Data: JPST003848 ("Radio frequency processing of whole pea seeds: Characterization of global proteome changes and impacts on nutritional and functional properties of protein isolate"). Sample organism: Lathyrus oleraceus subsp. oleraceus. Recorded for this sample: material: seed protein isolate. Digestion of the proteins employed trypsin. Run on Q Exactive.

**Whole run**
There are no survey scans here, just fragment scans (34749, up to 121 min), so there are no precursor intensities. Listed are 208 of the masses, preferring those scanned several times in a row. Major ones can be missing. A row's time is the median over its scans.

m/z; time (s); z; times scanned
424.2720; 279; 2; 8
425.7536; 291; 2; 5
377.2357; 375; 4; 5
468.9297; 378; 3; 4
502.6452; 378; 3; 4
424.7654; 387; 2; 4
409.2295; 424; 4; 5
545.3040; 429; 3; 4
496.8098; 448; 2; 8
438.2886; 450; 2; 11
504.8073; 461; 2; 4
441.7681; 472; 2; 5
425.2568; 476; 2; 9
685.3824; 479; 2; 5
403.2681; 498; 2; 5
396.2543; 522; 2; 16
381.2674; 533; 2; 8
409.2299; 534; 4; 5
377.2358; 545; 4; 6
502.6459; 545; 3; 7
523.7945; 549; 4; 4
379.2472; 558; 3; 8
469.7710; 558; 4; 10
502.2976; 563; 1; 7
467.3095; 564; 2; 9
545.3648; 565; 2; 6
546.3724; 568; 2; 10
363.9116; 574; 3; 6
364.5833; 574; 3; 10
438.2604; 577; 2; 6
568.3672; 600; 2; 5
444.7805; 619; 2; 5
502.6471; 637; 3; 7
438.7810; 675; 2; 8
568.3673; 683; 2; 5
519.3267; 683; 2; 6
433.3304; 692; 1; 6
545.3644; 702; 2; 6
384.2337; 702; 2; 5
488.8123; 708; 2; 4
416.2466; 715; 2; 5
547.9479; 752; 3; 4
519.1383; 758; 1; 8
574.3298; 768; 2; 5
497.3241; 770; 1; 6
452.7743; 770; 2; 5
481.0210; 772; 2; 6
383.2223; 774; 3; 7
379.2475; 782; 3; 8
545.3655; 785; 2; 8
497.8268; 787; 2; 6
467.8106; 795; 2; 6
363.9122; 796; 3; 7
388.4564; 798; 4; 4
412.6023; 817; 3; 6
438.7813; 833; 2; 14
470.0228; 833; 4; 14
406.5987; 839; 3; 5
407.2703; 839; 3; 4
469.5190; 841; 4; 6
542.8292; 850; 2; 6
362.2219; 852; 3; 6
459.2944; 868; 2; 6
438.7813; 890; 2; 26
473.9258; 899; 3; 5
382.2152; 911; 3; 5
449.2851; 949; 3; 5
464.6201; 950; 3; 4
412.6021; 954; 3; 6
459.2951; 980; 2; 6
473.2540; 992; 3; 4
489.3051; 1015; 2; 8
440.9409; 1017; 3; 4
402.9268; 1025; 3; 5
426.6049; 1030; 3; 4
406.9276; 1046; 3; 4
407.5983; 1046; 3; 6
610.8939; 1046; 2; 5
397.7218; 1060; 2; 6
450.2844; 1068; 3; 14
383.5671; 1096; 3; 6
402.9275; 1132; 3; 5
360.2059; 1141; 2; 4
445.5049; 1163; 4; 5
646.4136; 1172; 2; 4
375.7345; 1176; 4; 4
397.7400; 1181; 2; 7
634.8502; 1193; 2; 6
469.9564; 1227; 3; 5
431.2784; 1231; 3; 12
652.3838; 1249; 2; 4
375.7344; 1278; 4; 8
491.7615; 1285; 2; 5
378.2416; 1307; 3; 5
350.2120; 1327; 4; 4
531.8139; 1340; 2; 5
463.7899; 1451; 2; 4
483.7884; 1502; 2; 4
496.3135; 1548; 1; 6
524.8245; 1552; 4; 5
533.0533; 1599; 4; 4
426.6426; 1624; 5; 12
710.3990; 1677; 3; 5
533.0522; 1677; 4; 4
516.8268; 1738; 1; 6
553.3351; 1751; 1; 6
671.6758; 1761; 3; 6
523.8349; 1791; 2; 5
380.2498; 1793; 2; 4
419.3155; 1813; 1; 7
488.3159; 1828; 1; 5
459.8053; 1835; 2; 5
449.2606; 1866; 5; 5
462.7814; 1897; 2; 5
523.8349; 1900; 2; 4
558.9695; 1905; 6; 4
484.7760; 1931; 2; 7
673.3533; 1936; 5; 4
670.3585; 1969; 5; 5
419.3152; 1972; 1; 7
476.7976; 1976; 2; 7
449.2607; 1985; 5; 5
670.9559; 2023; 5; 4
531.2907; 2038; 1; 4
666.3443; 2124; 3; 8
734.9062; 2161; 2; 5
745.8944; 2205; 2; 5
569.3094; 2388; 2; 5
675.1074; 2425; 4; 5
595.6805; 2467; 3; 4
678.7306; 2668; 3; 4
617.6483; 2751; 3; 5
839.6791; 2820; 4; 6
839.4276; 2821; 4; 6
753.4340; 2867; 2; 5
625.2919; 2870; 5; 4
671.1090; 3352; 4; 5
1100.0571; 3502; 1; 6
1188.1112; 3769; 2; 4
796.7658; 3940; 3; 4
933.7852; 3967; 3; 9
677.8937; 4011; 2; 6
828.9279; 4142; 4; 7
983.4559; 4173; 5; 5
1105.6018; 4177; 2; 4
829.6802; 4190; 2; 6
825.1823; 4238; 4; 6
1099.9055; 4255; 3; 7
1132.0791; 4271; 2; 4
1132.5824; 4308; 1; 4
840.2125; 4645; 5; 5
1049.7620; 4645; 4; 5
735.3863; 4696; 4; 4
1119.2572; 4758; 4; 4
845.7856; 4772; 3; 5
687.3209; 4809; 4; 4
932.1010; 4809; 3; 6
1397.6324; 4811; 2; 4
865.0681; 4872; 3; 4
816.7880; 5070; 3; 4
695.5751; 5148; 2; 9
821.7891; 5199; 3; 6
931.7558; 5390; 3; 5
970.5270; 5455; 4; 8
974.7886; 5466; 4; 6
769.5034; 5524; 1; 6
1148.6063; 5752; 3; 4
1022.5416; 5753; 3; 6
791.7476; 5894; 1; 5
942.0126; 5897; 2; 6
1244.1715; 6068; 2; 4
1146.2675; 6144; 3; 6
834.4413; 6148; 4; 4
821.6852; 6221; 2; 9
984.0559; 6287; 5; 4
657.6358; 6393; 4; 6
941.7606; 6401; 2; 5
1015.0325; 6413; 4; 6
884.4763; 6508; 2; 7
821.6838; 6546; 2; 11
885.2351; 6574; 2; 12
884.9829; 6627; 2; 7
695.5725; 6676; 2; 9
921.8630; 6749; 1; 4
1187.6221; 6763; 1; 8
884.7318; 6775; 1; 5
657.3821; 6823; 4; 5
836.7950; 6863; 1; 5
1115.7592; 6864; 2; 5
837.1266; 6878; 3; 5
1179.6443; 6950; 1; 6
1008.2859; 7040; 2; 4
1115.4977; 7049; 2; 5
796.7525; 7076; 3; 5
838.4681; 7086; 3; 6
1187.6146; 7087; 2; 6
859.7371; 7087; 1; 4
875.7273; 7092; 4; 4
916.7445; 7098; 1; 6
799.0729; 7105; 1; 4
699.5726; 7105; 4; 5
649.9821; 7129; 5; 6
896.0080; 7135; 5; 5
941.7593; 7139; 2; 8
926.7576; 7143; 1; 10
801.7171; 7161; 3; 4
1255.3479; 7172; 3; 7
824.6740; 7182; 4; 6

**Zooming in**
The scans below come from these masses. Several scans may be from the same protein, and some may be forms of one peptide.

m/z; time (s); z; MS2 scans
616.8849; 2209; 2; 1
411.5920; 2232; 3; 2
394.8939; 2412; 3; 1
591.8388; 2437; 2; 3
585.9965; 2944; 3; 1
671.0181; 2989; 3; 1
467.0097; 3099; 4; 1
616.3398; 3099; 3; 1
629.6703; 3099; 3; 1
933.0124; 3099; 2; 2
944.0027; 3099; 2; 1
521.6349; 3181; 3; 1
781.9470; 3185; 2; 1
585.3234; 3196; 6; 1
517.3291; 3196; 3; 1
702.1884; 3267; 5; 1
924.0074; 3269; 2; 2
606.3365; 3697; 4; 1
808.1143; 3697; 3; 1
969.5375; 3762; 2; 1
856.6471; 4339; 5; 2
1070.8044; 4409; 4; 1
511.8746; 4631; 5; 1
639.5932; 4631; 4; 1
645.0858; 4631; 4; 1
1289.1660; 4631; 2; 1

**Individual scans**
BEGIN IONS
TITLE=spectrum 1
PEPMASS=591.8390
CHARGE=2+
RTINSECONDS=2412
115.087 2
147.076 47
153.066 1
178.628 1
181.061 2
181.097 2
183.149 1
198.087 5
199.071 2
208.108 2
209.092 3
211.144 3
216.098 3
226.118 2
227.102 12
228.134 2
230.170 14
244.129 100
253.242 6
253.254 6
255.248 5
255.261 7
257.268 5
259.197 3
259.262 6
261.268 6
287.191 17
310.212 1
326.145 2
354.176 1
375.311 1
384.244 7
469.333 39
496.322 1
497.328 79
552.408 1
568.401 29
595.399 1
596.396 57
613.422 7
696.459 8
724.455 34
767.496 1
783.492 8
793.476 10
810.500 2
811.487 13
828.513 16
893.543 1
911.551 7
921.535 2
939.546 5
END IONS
Candidate: [TMT6plex]-GPLVQSQPQ
Conf.: almost certain
Source protein: Cupin type-1 domain-containing protein (KIW84_061704, A0A9D4W4Y0)
Peak annotations: 244.129 y2, 497.328 b3, 596.396 b4, 147.076 y1, 469.333 a3, 724.455 b5, 568.401 a4, 287.191 b1, 230.170 tag ion, 811.487 b6, 227.102 y2-NH3, 793.476 b6-H2O, 783.492 a6, 696.459 a5, 911.551 a7, 384.244 b2, 939.546 b7, 198.087 QS-H2O internal, 211.144 PL internal, 259.197 a1, 216.098 QS internal, 921.535 b7-H2O, 226.118 y2-H2O, 228.134 VQ internal, 354.176 y3-H2O, 183.149 PL-CO internal, 310.212 PLV internal

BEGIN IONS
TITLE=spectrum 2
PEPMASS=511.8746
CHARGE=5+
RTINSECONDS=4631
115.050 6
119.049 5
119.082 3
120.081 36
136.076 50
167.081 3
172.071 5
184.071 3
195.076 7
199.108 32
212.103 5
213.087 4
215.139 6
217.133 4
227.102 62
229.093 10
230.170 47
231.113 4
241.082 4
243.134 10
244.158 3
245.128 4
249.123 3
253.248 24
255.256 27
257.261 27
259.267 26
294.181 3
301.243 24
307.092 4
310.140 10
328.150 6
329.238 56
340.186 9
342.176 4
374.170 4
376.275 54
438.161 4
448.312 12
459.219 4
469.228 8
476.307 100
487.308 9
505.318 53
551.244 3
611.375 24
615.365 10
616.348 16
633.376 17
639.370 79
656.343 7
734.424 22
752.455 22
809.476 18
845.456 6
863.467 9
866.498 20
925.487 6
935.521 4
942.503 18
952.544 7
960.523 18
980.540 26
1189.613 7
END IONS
Candidate: [TMT6plex]-VFYLGGNPEIEFPETQEK[TMT6plex]
Conf.: almost certain
Source protein: Cupin type-1 domain-containing protein (KIW84_061704, A0A9D4W4Y0)
Peak annotations: 476.307 b2, 639.370 b3, 227.102 PE internal, 329.238 b1, 376.275 y1, 505.318 y2, 136.076 immonium Y, 230.170 tag ion, 120.081 immonium F, 199.108 PE-CO internal, 980.540 b7, 611.375 a3, 301.243 a1, 734.424 y4, 752.455 b4, 866.498 b6, 809.476 b5, 942.503 y6-H2O, 960.523 y6, 633.376 y3, 616.348 y3-NH3, 448.312 a2, 310.140 PET-H2O internal, 243.134 EI internal, 615.365 y3-H2O, 229.093 GGN internal, 863.467 y5, 487.308 y2-H2O, 340.186 PEI internal, 469.228 PEIE internal, 952.544 a7, 1189.613 b9-NH3, 328.150 PET internal, 215.139 EI-CO internal, 845.456 y5-H2O, 115.050 GG internal, 172.071 GN internal, 212.103 NP internal, 245.128 FP internal, 374.170 EFP internal, 217.133 FP-CO internal, 342.176 LGGN internal, 244.158 y2-H2O^2+

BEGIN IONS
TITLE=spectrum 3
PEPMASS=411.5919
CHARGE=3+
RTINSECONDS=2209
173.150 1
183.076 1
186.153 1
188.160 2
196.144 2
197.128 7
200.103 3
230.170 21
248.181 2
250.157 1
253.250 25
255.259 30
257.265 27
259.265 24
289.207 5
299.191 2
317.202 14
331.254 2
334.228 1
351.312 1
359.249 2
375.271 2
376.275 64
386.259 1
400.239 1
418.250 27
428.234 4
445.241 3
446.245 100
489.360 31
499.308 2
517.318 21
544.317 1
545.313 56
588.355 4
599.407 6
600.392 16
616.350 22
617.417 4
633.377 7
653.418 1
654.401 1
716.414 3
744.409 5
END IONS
Candidate: [TMT6plex]-SEVAQIK[TMT6plex]
Conf.: almost certain
Source protein: Cupin type-1 domain-containing protein (KIW84_061704, A0A9D4W4Y0)
Peak annotations: 446.245 b2, 376.275 y1, 545.313 b3, 489.360 y2, 418.250 a2, 616.350 b4, 230.170 tag ion, 517.318 a3, 600.392 y3-NH3, 317.202 b1, 599.407 y3-H2O, 744.409 b5, 289.207 a1, 588.355 a4, 617.417 y3, 428.234 b2-H2O, 716.414 a5, 200.103 AQ internal, 359.249 y1-NH3

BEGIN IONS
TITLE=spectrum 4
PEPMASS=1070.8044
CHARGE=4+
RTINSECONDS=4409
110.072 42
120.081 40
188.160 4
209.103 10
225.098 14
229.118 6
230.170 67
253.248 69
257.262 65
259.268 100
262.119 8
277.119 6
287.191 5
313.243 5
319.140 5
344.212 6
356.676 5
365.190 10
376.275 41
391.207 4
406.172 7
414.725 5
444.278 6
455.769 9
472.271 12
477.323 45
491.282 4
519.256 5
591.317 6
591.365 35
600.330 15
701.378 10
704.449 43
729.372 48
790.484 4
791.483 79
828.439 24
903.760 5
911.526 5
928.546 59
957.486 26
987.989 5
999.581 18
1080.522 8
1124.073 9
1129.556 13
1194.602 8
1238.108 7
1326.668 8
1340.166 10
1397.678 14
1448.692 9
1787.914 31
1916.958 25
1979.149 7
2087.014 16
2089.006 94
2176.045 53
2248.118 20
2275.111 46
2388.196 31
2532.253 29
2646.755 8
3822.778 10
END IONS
Candidate: [TMT6plex]-GGQQEVESEEQK[TMT6plex]EGN[Deamidated]SVLSGFNVEFLAHSLNTK[TMT6plex]
Conf.: highly likely
Source protein: Cupin type-1 domain-containing protein (KIW84_061704, A0A9D4W4Y0)
Peak annotations: 2089.006 b15, 791.483 y5, 230.170 tag ion, 928.546 y6, 2176.045 b16, 729.372 b5, 2275.111 b17, 477.323 y2, 704.449 y4, 110.072 immonium H, 376.275 y1, 120.081 immonium F, 591.365 y3, 1787.914 b12, 2388.196 b18, 2532.253 b20, 957.486 b7, 1916.958 b13, 828.439 b6, 999.581 y7, 600.330 b4, 225.098 HS internal, 1129.556 b17-NH3^2+, 472.271 b3, 1340.166 b21^2+, 209.103 AH internal, 701.378 a5, 455.769 y6-H2O^2+, 262.119 FN internal, 1194.602 b18^2+, 1238.108 b19^2+, 406.172 SGFN internal, 444.278 a3, 344.212 b2, 229.118 EV internal, 277.119 EF internal, 287.191 b1, 319.140 GFN internal, 491.282 y7-H2O^2+

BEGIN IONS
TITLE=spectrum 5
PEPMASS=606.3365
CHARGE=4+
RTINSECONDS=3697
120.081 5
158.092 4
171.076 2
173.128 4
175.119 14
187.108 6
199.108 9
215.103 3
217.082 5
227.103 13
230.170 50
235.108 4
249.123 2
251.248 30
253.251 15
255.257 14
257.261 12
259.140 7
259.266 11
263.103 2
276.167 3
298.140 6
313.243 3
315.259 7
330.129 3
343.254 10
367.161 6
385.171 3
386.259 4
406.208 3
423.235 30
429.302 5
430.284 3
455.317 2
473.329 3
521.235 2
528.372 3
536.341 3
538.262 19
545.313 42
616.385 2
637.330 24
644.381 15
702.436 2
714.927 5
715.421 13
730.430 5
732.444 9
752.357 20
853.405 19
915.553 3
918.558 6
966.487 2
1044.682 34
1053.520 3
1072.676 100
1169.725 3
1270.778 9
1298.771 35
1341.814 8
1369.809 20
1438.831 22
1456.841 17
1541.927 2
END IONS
Candidate: [TMT6plex]-ISDVAK[TMT6plex]PEASLTDVDFTR
Conf.: almost certain
Source protein: Water stress and hypersensitive response domain-containing protein (KIW84_045346, A0A9D5AWM0)
Peak annotations: 1072.676 b6, 230.170 tag ion, 545.313 b3, 1298.771 b8, 1044.682 a6, 423.235 y3, 637.330 y5, 1438.831 b10-H2O, 1369.809 b9, 752.357 y6, 538.262 y4, 853.405 y7, 1456.841 b10, 644.381 b4, 175.119 y1, 227.103 PE internal, 715.421 b5, 343.254 b1, 199.108 PE-CO internal, 1270.778 a8, 1341.814 a9, 315.259 a1, 259.140 y2-NH3, 298.140 PEA internal, 187.108 DV-CO internal, 120.081 immonium F, 217.082 TD internal, 429.302 AK[TMT6plex] internal, 158.092 y1-NH3, 235.108 DF-CO internal, 215.103 DV internal, 276.167 y2, 528.372 VAK[TMT6plex] internal, 385.171 PEAS internal, 406.208 y3-NH3, 1169.725 b7, 1053.520 y9, 430.284 b2, 330.129 DVD internal, 263.103 DF internal, 521.235 y4-NH3, 616.385 a4, 966.487 y8, 249.123 FT internal, 455.317 K[TMT6plex]P internal

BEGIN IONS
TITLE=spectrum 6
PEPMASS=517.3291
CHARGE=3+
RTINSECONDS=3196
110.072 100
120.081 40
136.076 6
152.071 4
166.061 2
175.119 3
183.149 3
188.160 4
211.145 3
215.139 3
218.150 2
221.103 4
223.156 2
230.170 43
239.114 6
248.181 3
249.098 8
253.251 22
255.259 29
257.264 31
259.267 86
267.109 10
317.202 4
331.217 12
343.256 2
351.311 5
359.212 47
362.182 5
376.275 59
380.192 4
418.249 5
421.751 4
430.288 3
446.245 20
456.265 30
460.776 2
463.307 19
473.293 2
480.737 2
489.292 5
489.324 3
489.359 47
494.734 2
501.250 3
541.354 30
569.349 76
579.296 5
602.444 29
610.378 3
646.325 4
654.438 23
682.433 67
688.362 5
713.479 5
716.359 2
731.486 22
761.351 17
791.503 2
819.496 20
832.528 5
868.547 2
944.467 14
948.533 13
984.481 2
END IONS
Candidate: [TMT6plex]-EPLIHEIIK[TMT6plex]
Conf.: almost certain
Source protein: Cupin type-1 domain-containing protein (KIW84_061704, A0A9D4W4Y0)
Peak annotations: 110.072 immonium H, 569.349 b3, 682.433 b4, 376.275 y1, 489.359 y2, 359.212 b1, 230.170 tag ion, 456.265 b2, 541.354 a3, 602.444 y3, 654.438 a4, 731.486 y4, 819.496 b5, 948.533 b6, 331.217 a1, 267.109 HE internal, 249.098 HE-H2O internal, 239.114 HE-CO internal, 362.182 IHE-H2O internal, 713.479 y4-H2O, 380.192 IHE internal, 183.149 PL-CO internal, 211.145 PL internal, 791.503 a5, 868.547 y5

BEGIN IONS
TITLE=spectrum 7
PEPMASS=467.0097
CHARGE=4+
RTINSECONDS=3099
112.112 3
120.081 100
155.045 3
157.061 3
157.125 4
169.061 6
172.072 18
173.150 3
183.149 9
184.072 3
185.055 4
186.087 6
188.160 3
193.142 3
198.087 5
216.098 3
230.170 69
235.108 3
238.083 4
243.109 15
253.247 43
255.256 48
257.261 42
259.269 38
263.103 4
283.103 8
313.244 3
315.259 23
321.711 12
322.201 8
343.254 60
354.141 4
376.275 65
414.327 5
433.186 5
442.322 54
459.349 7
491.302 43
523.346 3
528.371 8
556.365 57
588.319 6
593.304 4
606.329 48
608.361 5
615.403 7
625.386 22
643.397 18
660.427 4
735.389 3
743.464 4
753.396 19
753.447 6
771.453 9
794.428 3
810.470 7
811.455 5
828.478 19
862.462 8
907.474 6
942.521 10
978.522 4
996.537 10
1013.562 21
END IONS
Candidate: [TMT6plex]-IVNSQGNAVFDDK[TMT6plex]
Conf.: almost certain
Source protein: Cupin type-1 domain-containing protein (KIW84_061704, A0A9D4W4Y0)
Peak annotations: 120.081 immonium F, 230.170 tag ion, 376.275 y1, 343.254 b1, 556.365 b3, 442.322 b2, 606.329 y3, 491.302 y2, 315.259 a1, 625.386 b4-H2O, 1013.562 b8, 828.478 b6, 753.396 y4, 643.397 b4, 172.072 GN internal, 243.109 GNA internal, 996.537 b8-NH3, 942.521 b7, 771.453 b5, 528.371 a3, 810.470 b6-H2O, 615.403 a4, 186.087 QG internal, 753.447 b5-H2O, 588.319 y3-H2O, 198.087 SQ-H2O internal, 811.455 b6-NH3, 414.327 a2, 263.103 FD internal, 743.464 a5, 235.108 FD-CO internal, 735.389 y4-H2O, 216.098 SQ internal

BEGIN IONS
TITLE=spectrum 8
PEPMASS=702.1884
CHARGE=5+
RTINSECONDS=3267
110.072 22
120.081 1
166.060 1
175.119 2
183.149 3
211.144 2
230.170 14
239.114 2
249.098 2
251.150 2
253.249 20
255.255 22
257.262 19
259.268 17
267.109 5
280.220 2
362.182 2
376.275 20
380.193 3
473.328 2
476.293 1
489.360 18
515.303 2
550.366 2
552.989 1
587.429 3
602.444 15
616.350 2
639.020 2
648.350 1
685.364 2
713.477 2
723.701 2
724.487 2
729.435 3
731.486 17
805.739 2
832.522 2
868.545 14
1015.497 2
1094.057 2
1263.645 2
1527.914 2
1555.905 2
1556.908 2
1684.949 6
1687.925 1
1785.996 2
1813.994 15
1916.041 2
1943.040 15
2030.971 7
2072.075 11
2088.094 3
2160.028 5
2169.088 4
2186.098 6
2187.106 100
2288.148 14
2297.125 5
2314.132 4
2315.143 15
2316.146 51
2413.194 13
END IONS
Relative to scan 6, this peptide measures about 1956.94 Da heavier. Shared peaks include that scan's y1, y2, y3, y4 and y5. Shifted by that mass: scan 6's b1 to 2316.146 (b13 here), b2 to 2413.194 (b14 here).
Candidate: [TMT6plex]-K[TMT6plex]HSEK[TMT6plex]EEEEEEDEPLIHEIIK[TMT6plex]
Conf.: almost certain
Source protein: Cupin type-1 domain-containing protein (KIW84_061704, A0A9D4W4Y0)
Peak annotations: 2187.106 b12, 2316.146 b13, 110.072 immonium H, 376.275 y1, 489.360 y2, 731.486 y4, 602.444 y3, 1813.994 b9, 1943.040 b10, 868.545 y5, 2288.148 a13, 230.170 tag ion, 2413.194 b14, 2072.075 b11, 1684.949 b8, 267.109 HE internal, 2169.088 b12-H2O, 380.193 IHE internal, 587.429 b1, 183.149 PL-CO internal, 239.114 HE-CO internal, 1556.908 b7 isotope, 249.098 HE-H2O internal, 616.350 EK[TMT6plex]E internal, 1263.645 b15^2+, 362.182 IHE-H2O internal, 211.144 PL internal, 1785.996 a9, 713.477 y4-H2O, 724.487 b2, 1555.905 b7, 1094.057 b12^2+, 1527.914 a7, 251.150 IH internal, 476.293 b6^3+, 648.350 b10^3+

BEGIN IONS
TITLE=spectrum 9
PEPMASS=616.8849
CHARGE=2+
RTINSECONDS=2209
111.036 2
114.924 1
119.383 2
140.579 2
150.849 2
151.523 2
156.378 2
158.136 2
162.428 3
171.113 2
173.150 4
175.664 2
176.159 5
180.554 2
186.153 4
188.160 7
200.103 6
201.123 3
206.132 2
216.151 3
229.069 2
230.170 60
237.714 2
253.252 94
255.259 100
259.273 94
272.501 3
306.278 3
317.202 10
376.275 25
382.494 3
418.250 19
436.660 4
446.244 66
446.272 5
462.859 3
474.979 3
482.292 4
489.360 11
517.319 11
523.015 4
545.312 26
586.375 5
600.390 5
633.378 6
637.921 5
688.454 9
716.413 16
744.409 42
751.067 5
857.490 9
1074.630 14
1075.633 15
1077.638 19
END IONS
The same neutral mass as scan 3, at another charge and at about the same time. The peaks in common include scan 3's b1, b2, b3, b5, y1 and y2.
Candidate: [TMT6plex]-SEVAQIK[TMT6plex]
Conf.: highly likely
Source protein: Cupin type-1 domain-containing protein (KIW84_061704, A0A9D4W4Y0)
Peak annotations: 446.244 b2, 230.170 tag ion, 744.409 b5, 545.312 b3, 376.275 y1, 418.250 a2, 716.413 a5, 517.319 a3, 489.360 y2, 317.202 b1, 857.490 b6, 688.454 y4, 600.390 y3-NH3

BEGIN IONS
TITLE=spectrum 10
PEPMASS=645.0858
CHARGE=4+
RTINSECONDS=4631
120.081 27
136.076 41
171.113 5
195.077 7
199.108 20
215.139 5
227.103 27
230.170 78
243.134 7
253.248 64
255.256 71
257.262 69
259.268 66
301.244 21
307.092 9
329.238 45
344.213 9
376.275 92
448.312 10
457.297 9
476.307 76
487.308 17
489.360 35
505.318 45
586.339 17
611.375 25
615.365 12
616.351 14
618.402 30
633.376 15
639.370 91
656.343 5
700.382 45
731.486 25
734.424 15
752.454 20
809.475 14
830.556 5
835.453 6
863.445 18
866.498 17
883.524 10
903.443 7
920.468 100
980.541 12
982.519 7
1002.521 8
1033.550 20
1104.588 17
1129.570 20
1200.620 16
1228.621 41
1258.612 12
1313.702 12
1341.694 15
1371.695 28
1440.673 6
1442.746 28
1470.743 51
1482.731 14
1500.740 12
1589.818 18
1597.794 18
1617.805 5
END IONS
Compared with scan 2, this peptide measures about 21.98 Da heavier. Shared peaks include that scan's b4, b5, b6, b7, y1, y2, y3 and y4.
Candidate: [TMT6plex]-VFYLGGNPEIEFPETQEK[TMT6plex] with a sodium ion in place of a proton (+21.982 Da); the site is not settled
Conf.: highly likely
Source protein: Cupin type-1 domain-containing protein (KIW84_061704, A0A9D4W4Y0)
Peak annotations: 376.275 y1, 639.370 b3, 230.170 tag ion, 476.307 b2, 1470.743 b11, 505.318 y2, 329.238 b1, 136.076 immonium Y, 1228.621 b9, 1442.746 a11, 227.103 PE internal, 120.081 immonium F, 611.375 a3, 301.244 a1, 199.108 PE-CO internal, 752.454 b4, 1597.794 y11, 1589.818 a12, 866.498 b6, 487.308 y2-H2O, 1200.620 a9, 633.376 y3, 1341.694 b10, 734.424 y4, 1482.731 y10-H2O, 809.475 b5, 616.351 y3-NH3, 615.365 y3-H2O, 1500.740 y10, 1313.702 a10, 980.541 b7, 448.312 a2, 243.134 IE internal, 171.113 LG internal, 215.139 IE-CO internal, 1617.805 b12

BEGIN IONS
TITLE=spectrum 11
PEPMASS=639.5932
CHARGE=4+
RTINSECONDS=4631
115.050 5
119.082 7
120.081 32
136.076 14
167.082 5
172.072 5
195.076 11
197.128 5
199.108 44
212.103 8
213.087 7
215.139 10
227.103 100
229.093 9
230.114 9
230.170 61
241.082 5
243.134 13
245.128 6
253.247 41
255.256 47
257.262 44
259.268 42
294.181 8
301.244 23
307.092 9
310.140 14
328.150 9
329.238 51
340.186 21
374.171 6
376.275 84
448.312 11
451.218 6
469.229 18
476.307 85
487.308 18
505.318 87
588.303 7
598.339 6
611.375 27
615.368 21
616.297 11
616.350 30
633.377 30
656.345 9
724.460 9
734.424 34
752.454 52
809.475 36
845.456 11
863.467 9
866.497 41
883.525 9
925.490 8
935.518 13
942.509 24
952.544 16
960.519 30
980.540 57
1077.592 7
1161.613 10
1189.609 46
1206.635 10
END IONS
The same neutral mass as scan 2, in a different charge state and at about the same time. Recurring here: scan 2's b6, b7, y1, y2, y3, y4, y5 and y6.
Candidate: [TMT6plex]-VFYLGGNPEIEFPETQEK[TMT6plex]
Conf.: almost certain
Source protein: Cupin type-1 domain-containing protein (KIW84_061704, A0A9D4W4Y0)
Peak annotations: 227.103 PE internal, 505.318 y2, 476.307 b2, 376.275 y1, 230.170 tag ion, 980.540 b7, 752.454 b4, 329.238 b1, 1189.609 b9-NH3, 199.108 PE-CO internal, 866.497 b6, 809.475 b5, 734.424 y4, 120.081 immonium F, 633.377 y3, 960.519 y6, 616.350 y3-NH3, 611.375 a3, 942.509 y6-H2O, 301.244 a1, 340.186 PEI internal, 615.368 y3-H2O, 487.308 y2-H2O, 469.229 PEIE internal, 952.544 a7, 310.140 PET-H2O internal, 136.076 immonium Y, 243.134 EI internal, 448.312 a2, 845.456 y5-H2O, 616.297 PEIEF internal, 215.139 EI-CO internal, 1206.635 b9, 230.114 TQ internal, 863.467 y5, 724.460 a4, 229.093 GGN internal, 328.150 PET internal, 212.103 NP internal, 1077.592 b8, 245.128 FP internal, 374.171 EFP internal, 172.072 GN internal, 115.050 GG internal

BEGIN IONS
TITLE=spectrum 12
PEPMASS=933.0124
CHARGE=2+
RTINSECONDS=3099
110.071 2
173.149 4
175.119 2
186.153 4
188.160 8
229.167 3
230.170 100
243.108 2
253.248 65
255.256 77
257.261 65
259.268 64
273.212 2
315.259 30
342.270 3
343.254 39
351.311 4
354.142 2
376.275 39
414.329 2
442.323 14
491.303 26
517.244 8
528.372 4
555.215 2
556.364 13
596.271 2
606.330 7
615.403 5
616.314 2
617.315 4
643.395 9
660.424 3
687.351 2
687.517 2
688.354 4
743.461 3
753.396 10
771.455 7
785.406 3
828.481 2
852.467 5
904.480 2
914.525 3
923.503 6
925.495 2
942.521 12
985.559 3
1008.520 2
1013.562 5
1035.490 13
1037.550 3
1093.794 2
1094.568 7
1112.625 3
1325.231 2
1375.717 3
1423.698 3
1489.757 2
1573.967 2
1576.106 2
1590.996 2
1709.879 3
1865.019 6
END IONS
Same neutral mass as scan 7, in a different charge state and at about the same time. Recurring here: scan 7's b5, b6, b7, b8, y1, y2, y3 and y4.
Candidate: [TMT6plex]-IVNSQGNAVFDDK[TMT6plex]
Conf.: almost certain
Source protein: Cupin type-1 domain-containing protein (KIW84_061704, A0A9D4W4Y0)
Peak annotations: 230.170 tag ion, 376.275 y1, 343.254 b1, 315.259 a1, 491.303 y2, 442.323 b2, 556.364 b3, 942.521 b7, 753.396 y4, 643.395 b4, 771.455 b5, 606.330 y3, 1094.568 y8, 923.503 y6, 1865.019 p, 1013.562 b8, 615.403 a4, 852.467 y5, 528.372 a3, 743.461 a5, 1037.550 y7, 1423.698 y11, 914.525 a7, 1112.625 b9, 985.559 a8, 1489.757 b12, 925.495 b7-NH3, 414.329 a2, 243.108 GNA internal, 828.481 b6

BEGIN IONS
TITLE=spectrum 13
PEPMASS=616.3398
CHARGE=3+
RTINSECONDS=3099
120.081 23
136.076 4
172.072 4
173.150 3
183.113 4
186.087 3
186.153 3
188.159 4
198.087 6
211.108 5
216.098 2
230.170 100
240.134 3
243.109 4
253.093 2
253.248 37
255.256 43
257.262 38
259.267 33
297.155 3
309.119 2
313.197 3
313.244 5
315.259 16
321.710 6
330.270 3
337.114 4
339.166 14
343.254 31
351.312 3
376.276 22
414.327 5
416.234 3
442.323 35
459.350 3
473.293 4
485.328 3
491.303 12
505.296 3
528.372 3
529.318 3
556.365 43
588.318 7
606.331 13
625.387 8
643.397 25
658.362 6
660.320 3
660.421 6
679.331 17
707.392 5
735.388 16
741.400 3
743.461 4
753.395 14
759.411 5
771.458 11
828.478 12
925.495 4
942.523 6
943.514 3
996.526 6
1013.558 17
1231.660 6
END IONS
Candidate: unidentified

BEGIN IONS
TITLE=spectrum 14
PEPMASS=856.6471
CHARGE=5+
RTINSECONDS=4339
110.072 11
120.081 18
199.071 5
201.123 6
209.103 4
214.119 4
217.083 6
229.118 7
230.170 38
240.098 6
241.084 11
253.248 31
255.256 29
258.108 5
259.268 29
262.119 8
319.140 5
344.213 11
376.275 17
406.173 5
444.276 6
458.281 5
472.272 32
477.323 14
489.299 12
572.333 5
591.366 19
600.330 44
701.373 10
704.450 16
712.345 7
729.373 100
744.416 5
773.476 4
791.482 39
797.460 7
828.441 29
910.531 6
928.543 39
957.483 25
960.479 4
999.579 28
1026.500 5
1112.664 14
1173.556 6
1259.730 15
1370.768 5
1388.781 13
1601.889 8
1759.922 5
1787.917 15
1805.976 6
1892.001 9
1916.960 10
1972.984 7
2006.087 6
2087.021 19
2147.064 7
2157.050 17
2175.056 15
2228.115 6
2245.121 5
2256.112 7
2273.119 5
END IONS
Relative to scan 4, this peptide measures about 0.99 Da lighter. Recurring here: scan 4's b13, y1, y2, y3, y4, y5, y6 and y7. Shifted by that mass: scan 4's b16 to 2175.056.
Candidate: [TMT6plex]-GGQQEVESEEQK[TMT6plex]EGNSVLSGFNVEFLAHSLNTK[TMT6plex]
Conf.: almost certain
Source protein: Cupin type-1 domain-containing protein (KIW84_061704, A0A9D4W4Y0)
Peak annotations: 729.373 b5, 600.330 b4, 791.482 y5, 928.543 y6, 230.170 tag ion, 472.272 b3, 828.441 b6, 999.579 y7, 957.483 b7, 591.366 y3, 120.081 immonium F, 376.275 y1, 2157.050 b16-H2O, 704.450 y4, 2175.056 b16, 1787.917 b12, 1259.730 y9, 477.323 y2, 1112.664 y8, 1388.781 y10, 344.213 b2, 110.072 immonium H, 701.373 a5, 1916.960 b13, 1601.889 y12, 262.119 FN internal, 229.118 EV internal, 2256.112 b17-H2O, 712.345 b5-NH3, 2147.064 a16, 1173.556 b9, 910.531 y6-H2O, 1805.976 y14, 201.123 LS internal, 240.098 QE-H2O internal, 444.276 a3, 217.083 ES internal, 2006.087 y16, 572.333 a4, 199.071 ES-H2O internal, 319.140 GFN internal, 406.173 SGFN internal, 1370.768 y10-H2O, 258.108 QE internal, 1026.500 b8-H2O, 1759.922 a12, 214.119 NV internal, 209.103 AH internal, 773.476 y5-H2O

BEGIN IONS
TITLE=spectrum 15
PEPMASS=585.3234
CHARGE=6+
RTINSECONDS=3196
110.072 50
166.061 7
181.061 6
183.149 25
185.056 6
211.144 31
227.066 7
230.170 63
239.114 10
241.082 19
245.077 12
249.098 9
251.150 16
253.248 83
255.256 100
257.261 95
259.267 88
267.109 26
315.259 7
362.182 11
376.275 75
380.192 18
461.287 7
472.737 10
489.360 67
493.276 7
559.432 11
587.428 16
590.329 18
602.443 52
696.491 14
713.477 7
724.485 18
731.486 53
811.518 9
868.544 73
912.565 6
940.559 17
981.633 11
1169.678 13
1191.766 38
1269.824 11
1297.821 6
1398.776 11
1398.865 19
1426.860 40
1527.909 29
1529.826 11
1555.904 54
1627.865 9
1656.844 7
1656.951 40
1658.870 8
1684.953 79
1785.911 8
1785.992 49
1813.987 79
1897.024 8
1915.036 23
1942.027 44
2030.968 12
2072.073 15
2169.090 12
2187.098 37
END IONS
Same neutral mass as scan 8, in a different charge state. Shared peaks include scan 8's b9, b11, b12, y1, y2, y3, y4 and y5.
Candidate: [TMT6plex]-K[TMT6plex]HSEK[TMT6plex]EEEEEEDEPLIHEIIK[TMT6plex]
Conf.: almost certain
Source protein: Cupin type-1 domain-containing protein (KIW84_061704, A0A9D4W4Y0)
Peak annotations: 1684.953 b8, 1813.987 b9, 376.275 y1, 868.544 y5, 489.360 y2, 230.170 tag ion, 1555.904 b7, 731.486 y4, 602.443 y3, 110.072 immonium H, 1785.992 a9, 1656.951 a8, 1426.860 b6, 1191.766 y8, 2187.098 b12, 211.144 PL internal, 1527.909 a7, 267.109 HE internal, 183.149 PL-CO internal, 1398.865 a6, 590.329 PLIHE internal, 724.485 b2, 380.192 IHE internal, 940.559 b4, 587.428 b1, 251.150 IH internal, 2072.073 b11, 696.491 a2, 245.077 ED internal, 2169.090 b12-H2O, 559.432 a1, 362.182 IHE-H2O internal, 1269.824 a5, 981.633 y6, 239.114 HE-CO internal, 249.098 HE-H2O internal, 811.518 b3, 461.287 PLIH internal, 713.477 y4-H2O, 493.276 LIHE internal, 227.066 ED-H2O internal, 912.565 a4, 1297.821 b5

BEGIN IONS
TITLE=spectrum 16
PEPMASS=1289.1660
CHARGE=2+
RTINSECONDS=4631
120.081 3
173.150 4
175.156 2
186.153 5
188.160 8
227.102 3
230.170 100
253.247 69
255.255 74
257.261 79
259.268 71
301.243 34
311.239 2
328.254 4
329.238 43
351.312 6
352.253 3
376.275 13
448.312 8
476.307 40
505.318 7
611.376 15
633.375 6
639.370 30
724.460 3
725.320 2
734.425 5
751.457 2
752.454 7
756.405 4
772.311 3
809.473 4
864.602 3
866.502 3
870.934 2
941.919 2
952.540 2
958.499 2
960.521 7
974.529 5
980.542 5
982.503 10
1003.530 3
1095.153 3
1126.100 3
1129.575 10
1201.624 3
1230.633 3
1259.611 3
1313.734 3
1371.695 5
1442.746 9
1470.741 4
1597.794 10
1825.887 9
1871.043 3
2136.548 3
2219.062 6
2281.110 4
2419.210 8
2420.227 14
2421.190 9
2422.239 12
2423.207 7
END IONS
The same neutral mass as scan 10, at another charge and at about the same time. A modification may sit on another residue here, which would move the fragments between the two sites. The peaks in common include scan 10's b5, b6, b7, y1, y2, y3, y4 and y11.
Candidate: [TMT6plex]-VFYLGGNPEIEFPETQEK[TMT6plex] and a sodium ion in place of a proton (+21.982 Da), position not fixed by the fragments
Conf.: highly likely
Source protein: Cupin type-1 domain-containing protein (KIW84_061704, A0A9D4W4Y0)
Peak annotations: 230.170 tag ion, 329.238 b1, 476.307 b2, 301.243 a1, 639.370 b3, 611.376 a3, 376.275 y1, 982.503 y6, 1597.794 y11, 1129.575 y7, 1825.887 y14, 448.312 a2, 505.318 y2, 752.454 b4, 633.375 y3, 980.542 b7, 1371.695 y9, 734.425 y4, 809.473 b5, 724.460 a4, 866.502 b6, 120.081 immonium F, 952.540 a7

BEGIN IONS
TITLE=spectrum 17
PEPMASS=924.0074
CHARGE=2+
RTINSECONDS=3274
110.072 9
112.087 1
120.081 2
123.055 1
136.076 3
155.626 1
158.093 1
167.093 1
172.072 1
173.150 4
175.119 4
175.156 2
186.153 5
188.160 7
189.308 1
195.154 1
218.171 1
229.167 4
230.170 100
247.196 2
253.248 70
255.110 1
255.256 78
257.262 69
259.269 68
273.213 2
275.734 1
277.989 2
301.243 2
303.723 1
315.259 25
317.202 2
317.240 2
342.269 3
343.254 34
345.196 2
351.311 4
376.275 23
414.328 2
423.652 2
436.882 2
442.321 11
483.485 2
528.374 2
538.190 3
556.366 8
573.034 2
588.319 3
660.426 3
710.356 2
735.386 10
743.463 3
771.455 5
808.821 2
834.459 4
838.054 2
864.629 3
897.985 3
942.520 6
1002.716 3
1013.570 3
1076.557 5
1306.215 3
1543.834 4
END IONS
Candidate: [TMT6plex]-IVNSQGNAVFD[Dehydrated]DK[TMT6plex]
Conf.: about even
Alternative assignments: [TMT6plex]-IVNSQGNAVFDD[Dehydrated]K[TMT6plex] - about even
Too few site-determining ions to place the modification firmly.
Source protein: Cupin type-1 domain-containing protein (KIW84_061704, A0A9D4W4Y0)
Peak annotations, taking the likeliest candidate: 230.170 tag ion, 343.254 b1, 315.259 a1, 376.275 y1, 442.321 b2, 735.386 y4, 556.366 b3, 942.520 b7, 1076.557 y8, 771.455 b5, 834.459 y5, 743.463 a5, 588.319 y3, 528.374 a3, 414.328 a2, 120.081 immonium F

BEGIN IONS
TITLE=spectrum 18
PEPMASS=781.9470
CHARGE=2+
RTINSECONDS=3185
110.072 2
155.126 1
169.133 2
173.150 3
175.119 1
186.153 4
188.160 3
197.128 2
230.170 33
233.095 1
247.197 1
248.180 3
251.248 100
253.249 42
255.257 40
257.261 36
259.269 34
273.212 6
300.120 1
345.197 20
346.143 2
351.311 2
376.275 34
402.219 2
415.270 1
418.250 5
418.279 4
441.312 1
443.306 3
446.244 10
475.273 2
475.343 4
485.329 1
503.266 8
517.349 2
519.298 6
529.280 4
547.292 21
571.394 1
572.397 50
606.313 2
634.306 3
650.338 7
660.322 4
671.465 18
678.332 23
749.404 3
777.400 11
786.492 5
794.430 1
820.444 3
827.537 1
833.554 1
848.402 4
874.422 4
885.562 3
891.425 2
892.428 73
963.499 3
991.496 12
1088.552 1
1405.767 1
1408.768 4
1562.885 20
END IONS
Candidate: [TMT6plex]-DTTMVDVPVK[TMT6plex]
Conf.: almost certain
Source protein: Water stress and hypersensitive response domain-containing protein (KIW84_045346, A0A9D5AWM0)
Peak annotations: 892.428 b6, 572.397 y3, 376.275 y1, 230.170 tag ion, 678.332 b4, 547.292 b3, 1562.885 p, 345.197 b1, 671.465 y4, 991.496 b7, 777.400 b5, 446.244 b2, 650.338 a4, 519.298 a3, 786.492 y5, 418.250 a2, 475.343 y2, 529.280 b3-H2O, 874.422 b6-H2O, 660.322 b4-H2O, 963.499 a7, 749.404 a5, 885.562 y6, 169.133 VP-CO internal, 197.128 VP internal, 346.143 MVD internal, 1088.552 b8, 233.095 TM internal

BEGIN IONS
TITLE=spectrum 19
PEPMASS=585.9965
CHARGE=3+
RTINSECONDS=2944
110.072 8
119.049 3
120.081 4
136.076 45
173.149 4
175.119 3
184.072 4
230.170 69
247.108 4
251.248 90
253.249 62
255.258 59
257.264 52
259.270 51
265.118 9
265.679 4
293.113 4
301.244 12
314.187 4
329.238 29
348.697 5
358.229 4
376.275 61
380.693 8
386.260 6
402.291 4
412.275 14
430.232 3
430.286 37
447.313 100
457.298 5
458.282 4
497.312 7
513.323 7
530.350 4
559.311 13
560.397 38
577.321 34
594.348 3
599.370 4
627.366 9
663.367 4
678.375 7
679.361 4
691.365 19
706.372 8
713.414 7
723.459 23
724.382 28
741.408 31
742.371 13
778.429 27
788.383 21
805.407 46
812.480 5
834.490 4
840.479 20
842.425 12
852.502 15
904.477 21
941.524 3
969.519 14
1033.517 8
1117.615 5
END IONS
Candidate: [TMT6plex]-VTM[Oxidation]NNVEYLAK[TMT6plex]
Conf.: almost certain
Source protein: Water stress and hypersensitive response domain-containing protein (KIW84_045346, A0A9D5AWM0)
Peak annotations: 447.313 y2, 230.170 tag ion, 376.275 y1, 805.407 b5, 136.076 immonium Y, 560.397 y3, 430.286 b2, 577.321 b3, 741.408 b5-CH4SO, 329.238 b1, 723.459 y4, 904.477 b6, 788.383 b5-NH3, 840.479 b6-CH4SO, 691.365 b4, 852.502 y5, 412.275 b2-H2O, 969.519 b7-CH4SO, 559.311 b3-H2O, 301.244 a1, 265.118 EY-CO internal, 627.366 b4-CH4SO, 1033.517 b7, 513.323 b3-CH4SO, 293.113 EY internal, 834.490 y5-H2O, 402.291 a2, 663.367 a4

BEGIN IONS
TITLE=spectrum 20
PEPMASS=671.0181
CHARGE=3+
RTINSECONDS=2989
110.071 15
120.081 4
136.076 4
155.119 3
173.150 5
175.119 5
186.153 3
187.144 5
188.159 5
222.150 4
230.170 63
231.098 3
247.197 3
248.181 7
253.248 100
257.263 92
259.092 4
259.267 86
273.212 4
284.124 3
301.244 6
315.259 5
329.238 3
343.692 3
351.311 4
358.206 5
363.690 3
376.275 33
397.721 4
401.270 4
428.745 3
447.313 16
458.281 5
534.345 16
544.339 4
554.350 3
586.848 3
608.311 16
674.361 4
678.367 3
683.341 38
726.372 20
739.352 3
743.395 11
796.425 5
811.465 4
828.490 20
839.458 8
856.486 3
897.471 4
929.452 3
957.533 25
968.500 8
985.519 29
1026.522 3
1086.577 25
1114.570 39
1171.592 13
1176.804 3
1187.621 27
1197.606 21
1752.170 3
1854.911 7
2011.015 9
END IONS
Candidate: [+229.1629]-GRENGLEETIC[+45.9877]SAK[+229.1629]
Conf.: highly likely
Source protein: Cupin type-1 domain-containing protein (KIW84_061704, A0A9D4W4Y0)
Peak annotations: 230.170 tag ion, 1114.570 b8, 683.341 y4, 376.275 y1, 985.519 b7, 957.533 a7, 1086.577 a8, 1197.606 b9-H2O, 828.490 a6, 726.372 b5-NH3, 534.345 y3, 608.311 b9^2+, 447.313 y2, 743.395 b5, 968.500 b7-NH3, 839.458 b6-NH3, 796.425 y5, 222.150 b2^2+, 544.339 a3, 897.471 y6, 363.690 b5-NH3^2+, 856.486 b6, 428.745 b6^2+, 1026.522 y7, 343.692 b4^2+, 739.352 b11^2+

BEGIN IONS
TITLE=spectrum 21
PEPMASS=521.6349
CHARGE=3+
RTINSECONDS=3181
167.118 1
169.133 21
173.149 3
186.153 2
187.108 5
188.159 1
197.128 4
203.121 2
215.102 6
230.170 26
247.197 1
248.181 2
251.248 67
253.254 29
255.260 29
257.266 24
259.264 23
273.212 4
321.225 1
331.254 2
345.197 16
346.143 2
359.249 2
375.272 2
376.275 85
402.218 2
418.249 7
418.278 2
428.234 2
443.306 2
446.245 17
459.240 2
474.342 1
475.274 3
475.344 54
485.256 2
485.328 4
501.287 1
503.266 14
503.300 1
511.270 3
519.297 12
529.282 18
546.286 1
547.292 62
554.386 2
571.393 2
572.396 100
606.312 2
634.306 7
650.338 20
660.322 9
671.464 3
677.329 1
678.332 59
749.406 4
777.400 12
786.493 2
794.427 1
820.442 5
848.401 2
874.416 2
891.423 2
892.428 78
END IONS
Same neutral mass as scan 18, at another charge and at about the same time. Shared peaks include that scan's b4, b5, b6, y1, y2, y3, y4 and y5.
Candidate: [TMT6plex]-DTTMVDVPVK[TMT6plex]
Conf.: almost certain
Source protein: Water stress and hypersensitive response domain-containing protein (KIW84_045346, A0A9D5AWM0)
Peak annotations: 572.396 y3, 376.275 y1, 892.428 b6, 547.292 b3, 678.332 b4, 475.344 y2, 230.170 tag ion, 169.133 VP-CO internal, 650.338 a4, 529.282 b3-H2O, 446.245 b2, 345.197 b1, 519.297 a3, 777.400 b5, 660.322 b4-H2O, 418.249 a2, 215.102 VD internal, 187.108 VD-CO internal, 749.406 a5, 197.128 VP internal, 671.464 y4, 874.416 b6-H2O, 359.249 y1-NH3, 786.493 y5, 428.234 b2-H2O, 346.143 MVD internal, 554.386 y3-H2O

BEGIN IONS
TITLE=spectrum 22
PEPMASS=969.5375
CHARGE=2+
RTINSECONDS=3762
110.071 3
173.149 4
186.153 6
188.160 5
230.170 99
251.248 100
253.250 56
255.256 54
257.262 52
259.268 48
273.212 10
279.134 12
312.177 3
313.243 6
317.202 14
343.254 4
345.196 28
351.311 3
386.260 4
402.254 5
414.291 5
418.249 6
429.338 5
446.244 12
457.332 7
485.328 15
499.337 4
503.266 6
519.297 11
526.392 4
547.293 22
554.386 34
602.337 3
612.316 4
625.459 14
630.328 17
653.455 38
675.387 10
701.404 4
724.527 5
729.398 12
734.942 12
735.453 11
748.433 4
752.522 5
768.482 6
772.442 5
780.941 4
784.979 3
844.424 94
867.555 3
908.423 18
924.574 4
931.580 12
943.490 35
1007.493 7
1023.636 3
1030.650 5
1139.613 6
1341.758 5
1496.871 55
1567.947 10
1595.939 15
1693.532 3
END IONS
Compared with scan 21, the neutral mass is about 375.18 Da heavier. Recurring here: that scan's b1, b2 and b3.
Candidate: [TMT6plex]-DTTM[Oxidation]VDVPVK[TMT6plex]VPY
Conf.: more likely than not
Source protein: Water stress and hypersensitive response domain-containing protein (KIW84_045346, A0A9D5AWM0), if the peptide is right
Peak annotations: 230.170 tag ion, 844.424 b6-CH4SO, 1496.871 b10-CH4SO, 943.490 b7-CH4SO, 345.196 b1, 547.293 b3, 908.423 b6, 630.328 b4-CH4SO, 1595.939 b11-CH4SO, 317.202 a1, 931.580 y6, 446.244 b2, 279.134 y2, 729.398 b5-CH4SO, 519.297 a3, 735.453 y4, 1007.493 b7, 418.249 a2, 1139.613 b9-CH4SO, 1030.650 y7, 780.941 b10^2+

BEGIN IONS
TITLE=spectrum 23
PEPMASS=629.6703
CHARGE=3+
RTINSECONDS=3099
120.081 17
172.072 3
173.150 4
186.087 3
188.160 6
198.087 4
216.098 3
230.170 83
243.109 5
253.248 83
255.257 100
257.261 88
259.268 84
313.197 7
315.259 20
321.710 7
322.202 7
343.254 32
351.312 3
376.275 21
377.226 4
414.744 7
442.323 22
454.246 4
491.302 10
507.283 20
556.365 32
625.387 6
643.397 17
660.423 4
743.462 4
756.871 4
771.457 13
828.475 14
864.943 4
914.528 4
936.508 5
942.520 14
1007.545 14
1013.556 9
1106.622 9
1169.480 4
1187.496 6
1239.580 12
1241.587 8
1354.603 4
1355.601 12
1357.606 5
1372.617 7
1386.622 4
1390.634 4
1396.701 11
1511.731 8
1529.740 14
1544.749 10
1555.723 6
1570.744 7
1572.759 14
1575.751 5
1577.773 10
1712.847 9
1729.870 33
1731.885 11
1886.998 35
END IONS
Against scan 12, the neutral mass is about 21.98 Da heavier. The peaks in common include scan 12's b3, b4, b5, b6, b7, b8, y1 and y2. Moved by the same mass: that scan's b12 to 1511.731.
Candidate: [TMT6plex]-IVNSQGNAVFDDK[TMT6plex] + a sodium ion in place of a proton (+21.982 Da) (site open)
Conf.: highly likely
Source protein: Cupin type-1 domain-containing protein (KIW84_061704, A0A9D4W4Y0)
Peak annotations: 230.170 tag ion, 1886.998 p, 343.254 b1, 556.365 b3, 442.323 b2, 376.275 y1, 315.259 a1, 120.081 immonium F, 643.397 b4, 942.520 b7, 828.475 b6, 771.457 b5, 1396.701 b11, 491.302 y2, 1544.749 y12, 1013.556 b8, 1511.731 b12, 625.387 b4-H2O, 243.109 GNA internal, 743.462 a5, 914.528 a7

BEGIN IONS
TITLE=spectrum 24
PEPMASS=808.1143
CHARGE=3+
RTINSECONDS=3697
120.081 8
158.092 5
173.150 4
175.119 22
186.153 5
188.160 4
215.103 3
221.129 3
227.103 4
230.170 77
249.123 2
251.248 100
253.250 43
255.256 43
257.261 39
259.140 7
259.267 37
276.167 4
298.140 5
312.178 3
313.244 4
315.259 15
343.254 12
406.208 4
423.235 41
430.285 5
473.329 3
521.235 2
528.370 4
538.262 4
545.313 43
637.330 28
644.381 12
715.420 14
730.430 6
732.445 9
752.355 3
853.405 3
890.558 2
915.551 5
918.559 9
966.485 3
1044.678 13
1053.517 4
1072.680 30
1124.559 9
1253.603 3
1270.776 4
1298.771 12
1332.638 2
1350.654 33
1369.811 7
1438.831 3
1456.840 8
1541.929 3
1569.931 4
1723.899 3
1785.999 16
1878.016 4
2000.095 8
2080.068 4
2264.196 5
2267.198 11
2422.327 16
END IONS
The same neutral mass as scan 5, at another charge and at about the same time. Recurring here: that scan's y2, y3, y4, y5, y6, y7, y8 and y9.
Candidate: [TMT6plex]-ISDVAK[TMT6plex]PEASLTDVDFTR
Conf.: almost certain
Source protein: Water stress and hypersensitive response domain-containing protein (KIW84_045346, A0A9D5AWM0)
Peak annotations: 230.170 tag ion, 545.313 b3, 423.235 y3, 1350.654 y12, 1072.680 b6, 637.330 y5, 175.119 y1, 1785.999 b13, 2422.327 p, 315.259 a1, 715.420 b5, 1044.678 a6, 644.381 b4, 343.254 b1, 1298.771 b8, 1124.559 y10, 1456.840 b10, 2000.095 b15, 120.081 immonium F, 1369.811 b9, 259.140 y2-NH3, 158.092 y1-NH3, 298.140 PEA internal, 430.285 b2, 227.103 PE internal, 1053.517 y9, 1878.016 y15, 538.262 y4, 1569.931 b11, 276.167 y2, 1270.776 a8, 2080.068 y17, 528.370 VAK[TMT6plex] internal, 406.208 y3-NH3, 752.355 y6, 1438.831 b10-H2O, 1541.929 a11, 966.485 y8, 853.405 y7, 1253.603 y11, 215.103 DV internal, 221.129 FT-CO internal, 521.235 y4-NH3, 1332.638 y12-H2O, 249.123 FT internal

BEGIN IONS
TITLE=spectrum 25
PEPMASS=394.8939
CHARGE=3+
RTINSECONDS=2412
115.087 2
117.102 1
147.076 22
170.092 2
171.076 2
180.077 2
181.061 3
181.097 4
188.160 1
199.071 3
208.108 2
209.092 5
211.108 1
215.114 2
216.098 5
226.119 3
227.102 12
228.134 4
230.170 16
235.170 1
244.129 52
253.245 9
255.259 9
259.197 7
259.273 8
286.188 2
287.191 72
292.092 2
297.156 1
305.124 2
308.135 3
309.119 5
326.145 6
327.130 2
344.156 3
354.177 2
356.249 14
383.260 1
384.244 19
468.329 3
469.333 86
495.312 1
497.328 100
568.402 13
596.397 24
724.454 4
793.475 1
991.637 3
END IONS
Same neutral mass as scan 1, at another charge and at about the same time. The peaks in common include scan 1's b1, b2, b3, b4, b5, y1 and y2.
Candidate: [TMT6plex]-GPLVQSQPQ
Conf.: almost certain
Source protein: Cupin type-1 domain-containing protein (KIW84_061704, A0A9D4W4Y0)
Peak annotations: 497.328 b3, 469.333 a3, 287.191 b1, 244.129 y2, 596.397 b4, 147.076 y1, 384.244 b2, 230.170 tag ion, 356.249 a2, 568.402 a4, 227.102 y2-NH3, 259.197 a1, 326.145 QSQ-H2O internal, 216.098 QS internal, 228.134 VQ internal, 724.454 b5, 344.156 QSQ internal, 226.119 y2-H2O, 354.177 y3-H2O, 793.475 b6-H2O

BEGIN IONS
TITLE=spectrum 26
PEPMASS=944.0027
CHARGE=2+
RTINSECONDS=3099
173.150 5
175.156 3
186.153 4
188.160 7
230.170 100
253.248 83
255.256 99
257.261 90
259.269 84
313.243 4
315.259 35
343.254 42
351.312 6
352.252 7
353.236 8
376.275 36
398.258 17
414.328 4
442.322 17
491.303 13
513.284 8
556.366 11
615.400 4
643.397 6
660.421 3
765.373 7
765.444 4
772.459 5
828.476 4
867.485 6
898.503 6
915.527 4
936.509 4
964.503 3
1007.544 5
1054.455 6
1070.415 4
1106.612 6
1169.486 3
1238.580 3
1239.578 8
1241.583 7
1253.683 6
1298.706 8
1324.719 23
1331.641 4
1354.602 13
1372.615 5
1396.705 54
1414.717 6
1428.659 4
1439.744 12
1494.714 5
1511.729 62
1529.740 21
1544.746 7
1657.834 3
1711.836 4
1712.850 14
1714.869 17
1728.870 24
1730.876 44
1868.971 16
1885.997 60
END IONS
The same neutral mass as scan 23, at another charge and at about the same time. Recurring here: scan 23's b3, b4, b6, b11, b12, y1, y2 and y12.
Candidate: [TMT6plex]-IVNSQGNAVFDDK[TMT6plex] and a sodium ion in place of a proton (+21.982 Da), position not fixed by the fragments
Conf.: highly likely
Source protein: Cupin type-1 domain-containing protein (KIW84_061704, A0A9D4W4Y0)
Peak annotations: 230.170 tag ion, 1511.729 b12, 1396.705 b11, 343.254 b1, 376.275 y1, 315.259 a1, 442.322 b2, 491.303 y2, 556.366 b3, 1544.746 y12, 643.397 b4, 1494.714 b12-NH3, 414.328 a2, 828.476 b6, 1331.641 y10, 1428.659 y11-NH3, 615.400 a4

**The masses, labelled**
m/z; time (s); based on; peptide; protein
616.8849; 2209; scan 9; [TMT6plex]-SEVAQIK[TMT6plex]; Cupin type-1 domain-containing protein (A0A9D4W4Y0)
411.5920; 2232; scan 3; [TMT6plex]-SEVAQIK[TMT6plex]; Cupin type-1 domain-containing protein (A0A9D4W4Y0)
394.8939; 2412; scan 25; [TMT6plex]-GPLVQSQPQ; Cupin type-1 domain-containing protein (A0A9D4W4Y0)
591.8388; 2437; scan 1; [TMT6plex]-GPLVQSQPQ; Cupin type-1 domain-containing protein (A0A9D4W4Y0)
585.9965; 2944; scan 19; [TMT6plex]-VTM[Oxidation]NNVEYLAK[TMT6plex]; Water stress and hypersensitive response domain-containing protein (A0A9D5AWM0)
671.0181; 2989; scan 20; [+229.1629]-GRENGLEETIC[+45.9877]SAK[+229.1629]; Cupin type-1 domain-containing protein (A0A9D4W4Y0)
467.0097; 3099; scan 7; [TMT6plex]-IVNSQGNAVFDDK[TMT6plex]; Cupin type-1 domain-containing protein (A0A9D4W4Y0)
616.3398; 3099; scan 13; unlabelled; -
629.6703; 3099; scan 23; [TMT6plex]-IVNSQGNAVFDDK[TMT6plex] with a sodium ion in place of a proton (+21.982 Da) (unlocalised); Cupin type-1 domain-containing protein (A0A9D4W4Y0)
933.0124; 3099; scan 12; [TMT6plex]-IVNSQGNAVFDDK[TMT6plex]; Cupin type-1 domain-containing protein (A0A9D4W4Y0)
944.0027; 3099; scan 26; [TMT6plex]-IVNSQGNAVFDDK[TMT6plex] + a sodium ion in place of a proton (+21.982 Da) (site open); Cupin type-1 domain-containing protein (A0A9D4W4Y0)
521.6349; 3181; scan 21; [TMT6plex]-DTTMVDVPVK[TMT6plex]; Water stress and hypersensitive response domain-containing protein (A0A9D5AWM0)
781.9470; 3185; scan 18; [TMT6plex]-DTTMVDVPVK[TMT6plex]; Water stress and hypersensitive response domain-containing protein (A0A9D5AWM0)
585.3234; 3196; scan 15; [TMT6plex]-K[TMT6plex]HSEK[TMT6plex]EEEEEEDEPLIHEIIK[TMT6plex]; Cupin type-1 domain-containing protein (A0A9D4W4Y0)
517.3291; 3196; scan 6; [TMT6plex]-EPLIHEIIK[TMT6plex]; Cupin type-1 domain-containing protein (A0A9D4W4Y0)
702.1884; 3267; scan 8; [TMT6plex]-K[TMT6plex]HSEK[TMT6plex]EEEEEEDEPLIHEIIK[TMT6plex]; Cupin type-1 domain-containing protein (A0A9D4W4Y0)
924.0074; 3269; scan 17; [TMT6plex]-IVNSQGNAVFD[Dehydrated]DK[TMT6plex] (site uncertain); Cupin type-1 domain-containing protein (A0A9D4W4Y0)
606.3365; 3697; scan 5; [TMT6plex]-ISDVAK[TMT6plex]PEASLTDVDFTR; Water stress and hypersensitive response domain-containing protein (A0A9D5AWM0)
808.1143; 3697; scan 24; [TMT6plex]-ISDVAK[TMT6plex]PEASLTDVDFTR; Water stress and hypersensitive response domain-containing protein (A0A9D5AWM0)
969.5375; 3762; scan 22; [TMT6plex]-DTTM[Oxidation]VDVPVK[TMT6plex]VPY (uncertain); Water stress and hypersensitive response domain-containing protein (A0A9D5AWM0), if the peptide is right
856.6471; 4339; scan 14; [TMT6plex]-GGQQEVESEEQK[TMT6plex]EGNSVLSGFNVEFLAHSLNTK[TMT6plex]; Cupin type-1 domain-containing protein (A0A9D4W4Y0)
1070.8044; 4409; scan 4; [TMT6plex]-GGQQEVESEEQK[TMT6plex]EGN[Deamidated]SVLSGFNVEFLAHSLNTK[TMT6plex]; Cupin type-1 domain-containing protein (A0A9D4W4Y0)
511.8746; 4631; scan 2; [TMT6plex]-VFYLGGNPEIEFPETQEK[TMT6plex]; Cupin type-1 domain-containing protein (A0A9D4W4Y0)
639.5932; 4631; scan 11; [TMT6plex]-VFYLGGNPEIEFPETQEK[TMT6plex]; Cupin type-1 domain-containing protein (A0A9D4W4Y0)
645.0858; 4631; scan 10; [TMT6plex]-VFYLGGNPEIEFPETQEK[TMT6plex], carrying a sodium ion in place of a proton (+21.982 Da) at an undetermined site; Cupin type-1 domain-containing protein (A0A9D4W4Y0)
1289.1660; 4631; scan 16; [TMT6plex]-VFYLGGNPEIEFPETQEK[TMT6plex] with a sodium ion in place of a proton (+21.982 Da); the site is not settled; Cupin type-1 domain-containing protein (A0A9D4W4Y0)

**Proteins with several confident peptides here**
- Scans 1, 2, 3, 4, 6, 7, 8, 9, 10, 11, 12, 14, 15, 16, 17, 20, 23, 25 and 26: 8 peptides of Cupin type-1 domain-containing protein (KIW84_061704, A0A9D4W4Y0). These scans cover residues 186-203, 220-252, 329-349, 392-405, 478-490, 552-558 and 564-572 of its 572 residues.
- Scans 5, 18, 19, 21 and 24: 3 peptides of Water stress and hypersensitive response domain-containing protein (KIW84_045346, A0A9D5AWM0). These scans cover residues 16-44 and 86-95 of its 148 residues. Scan 22 may belong here too.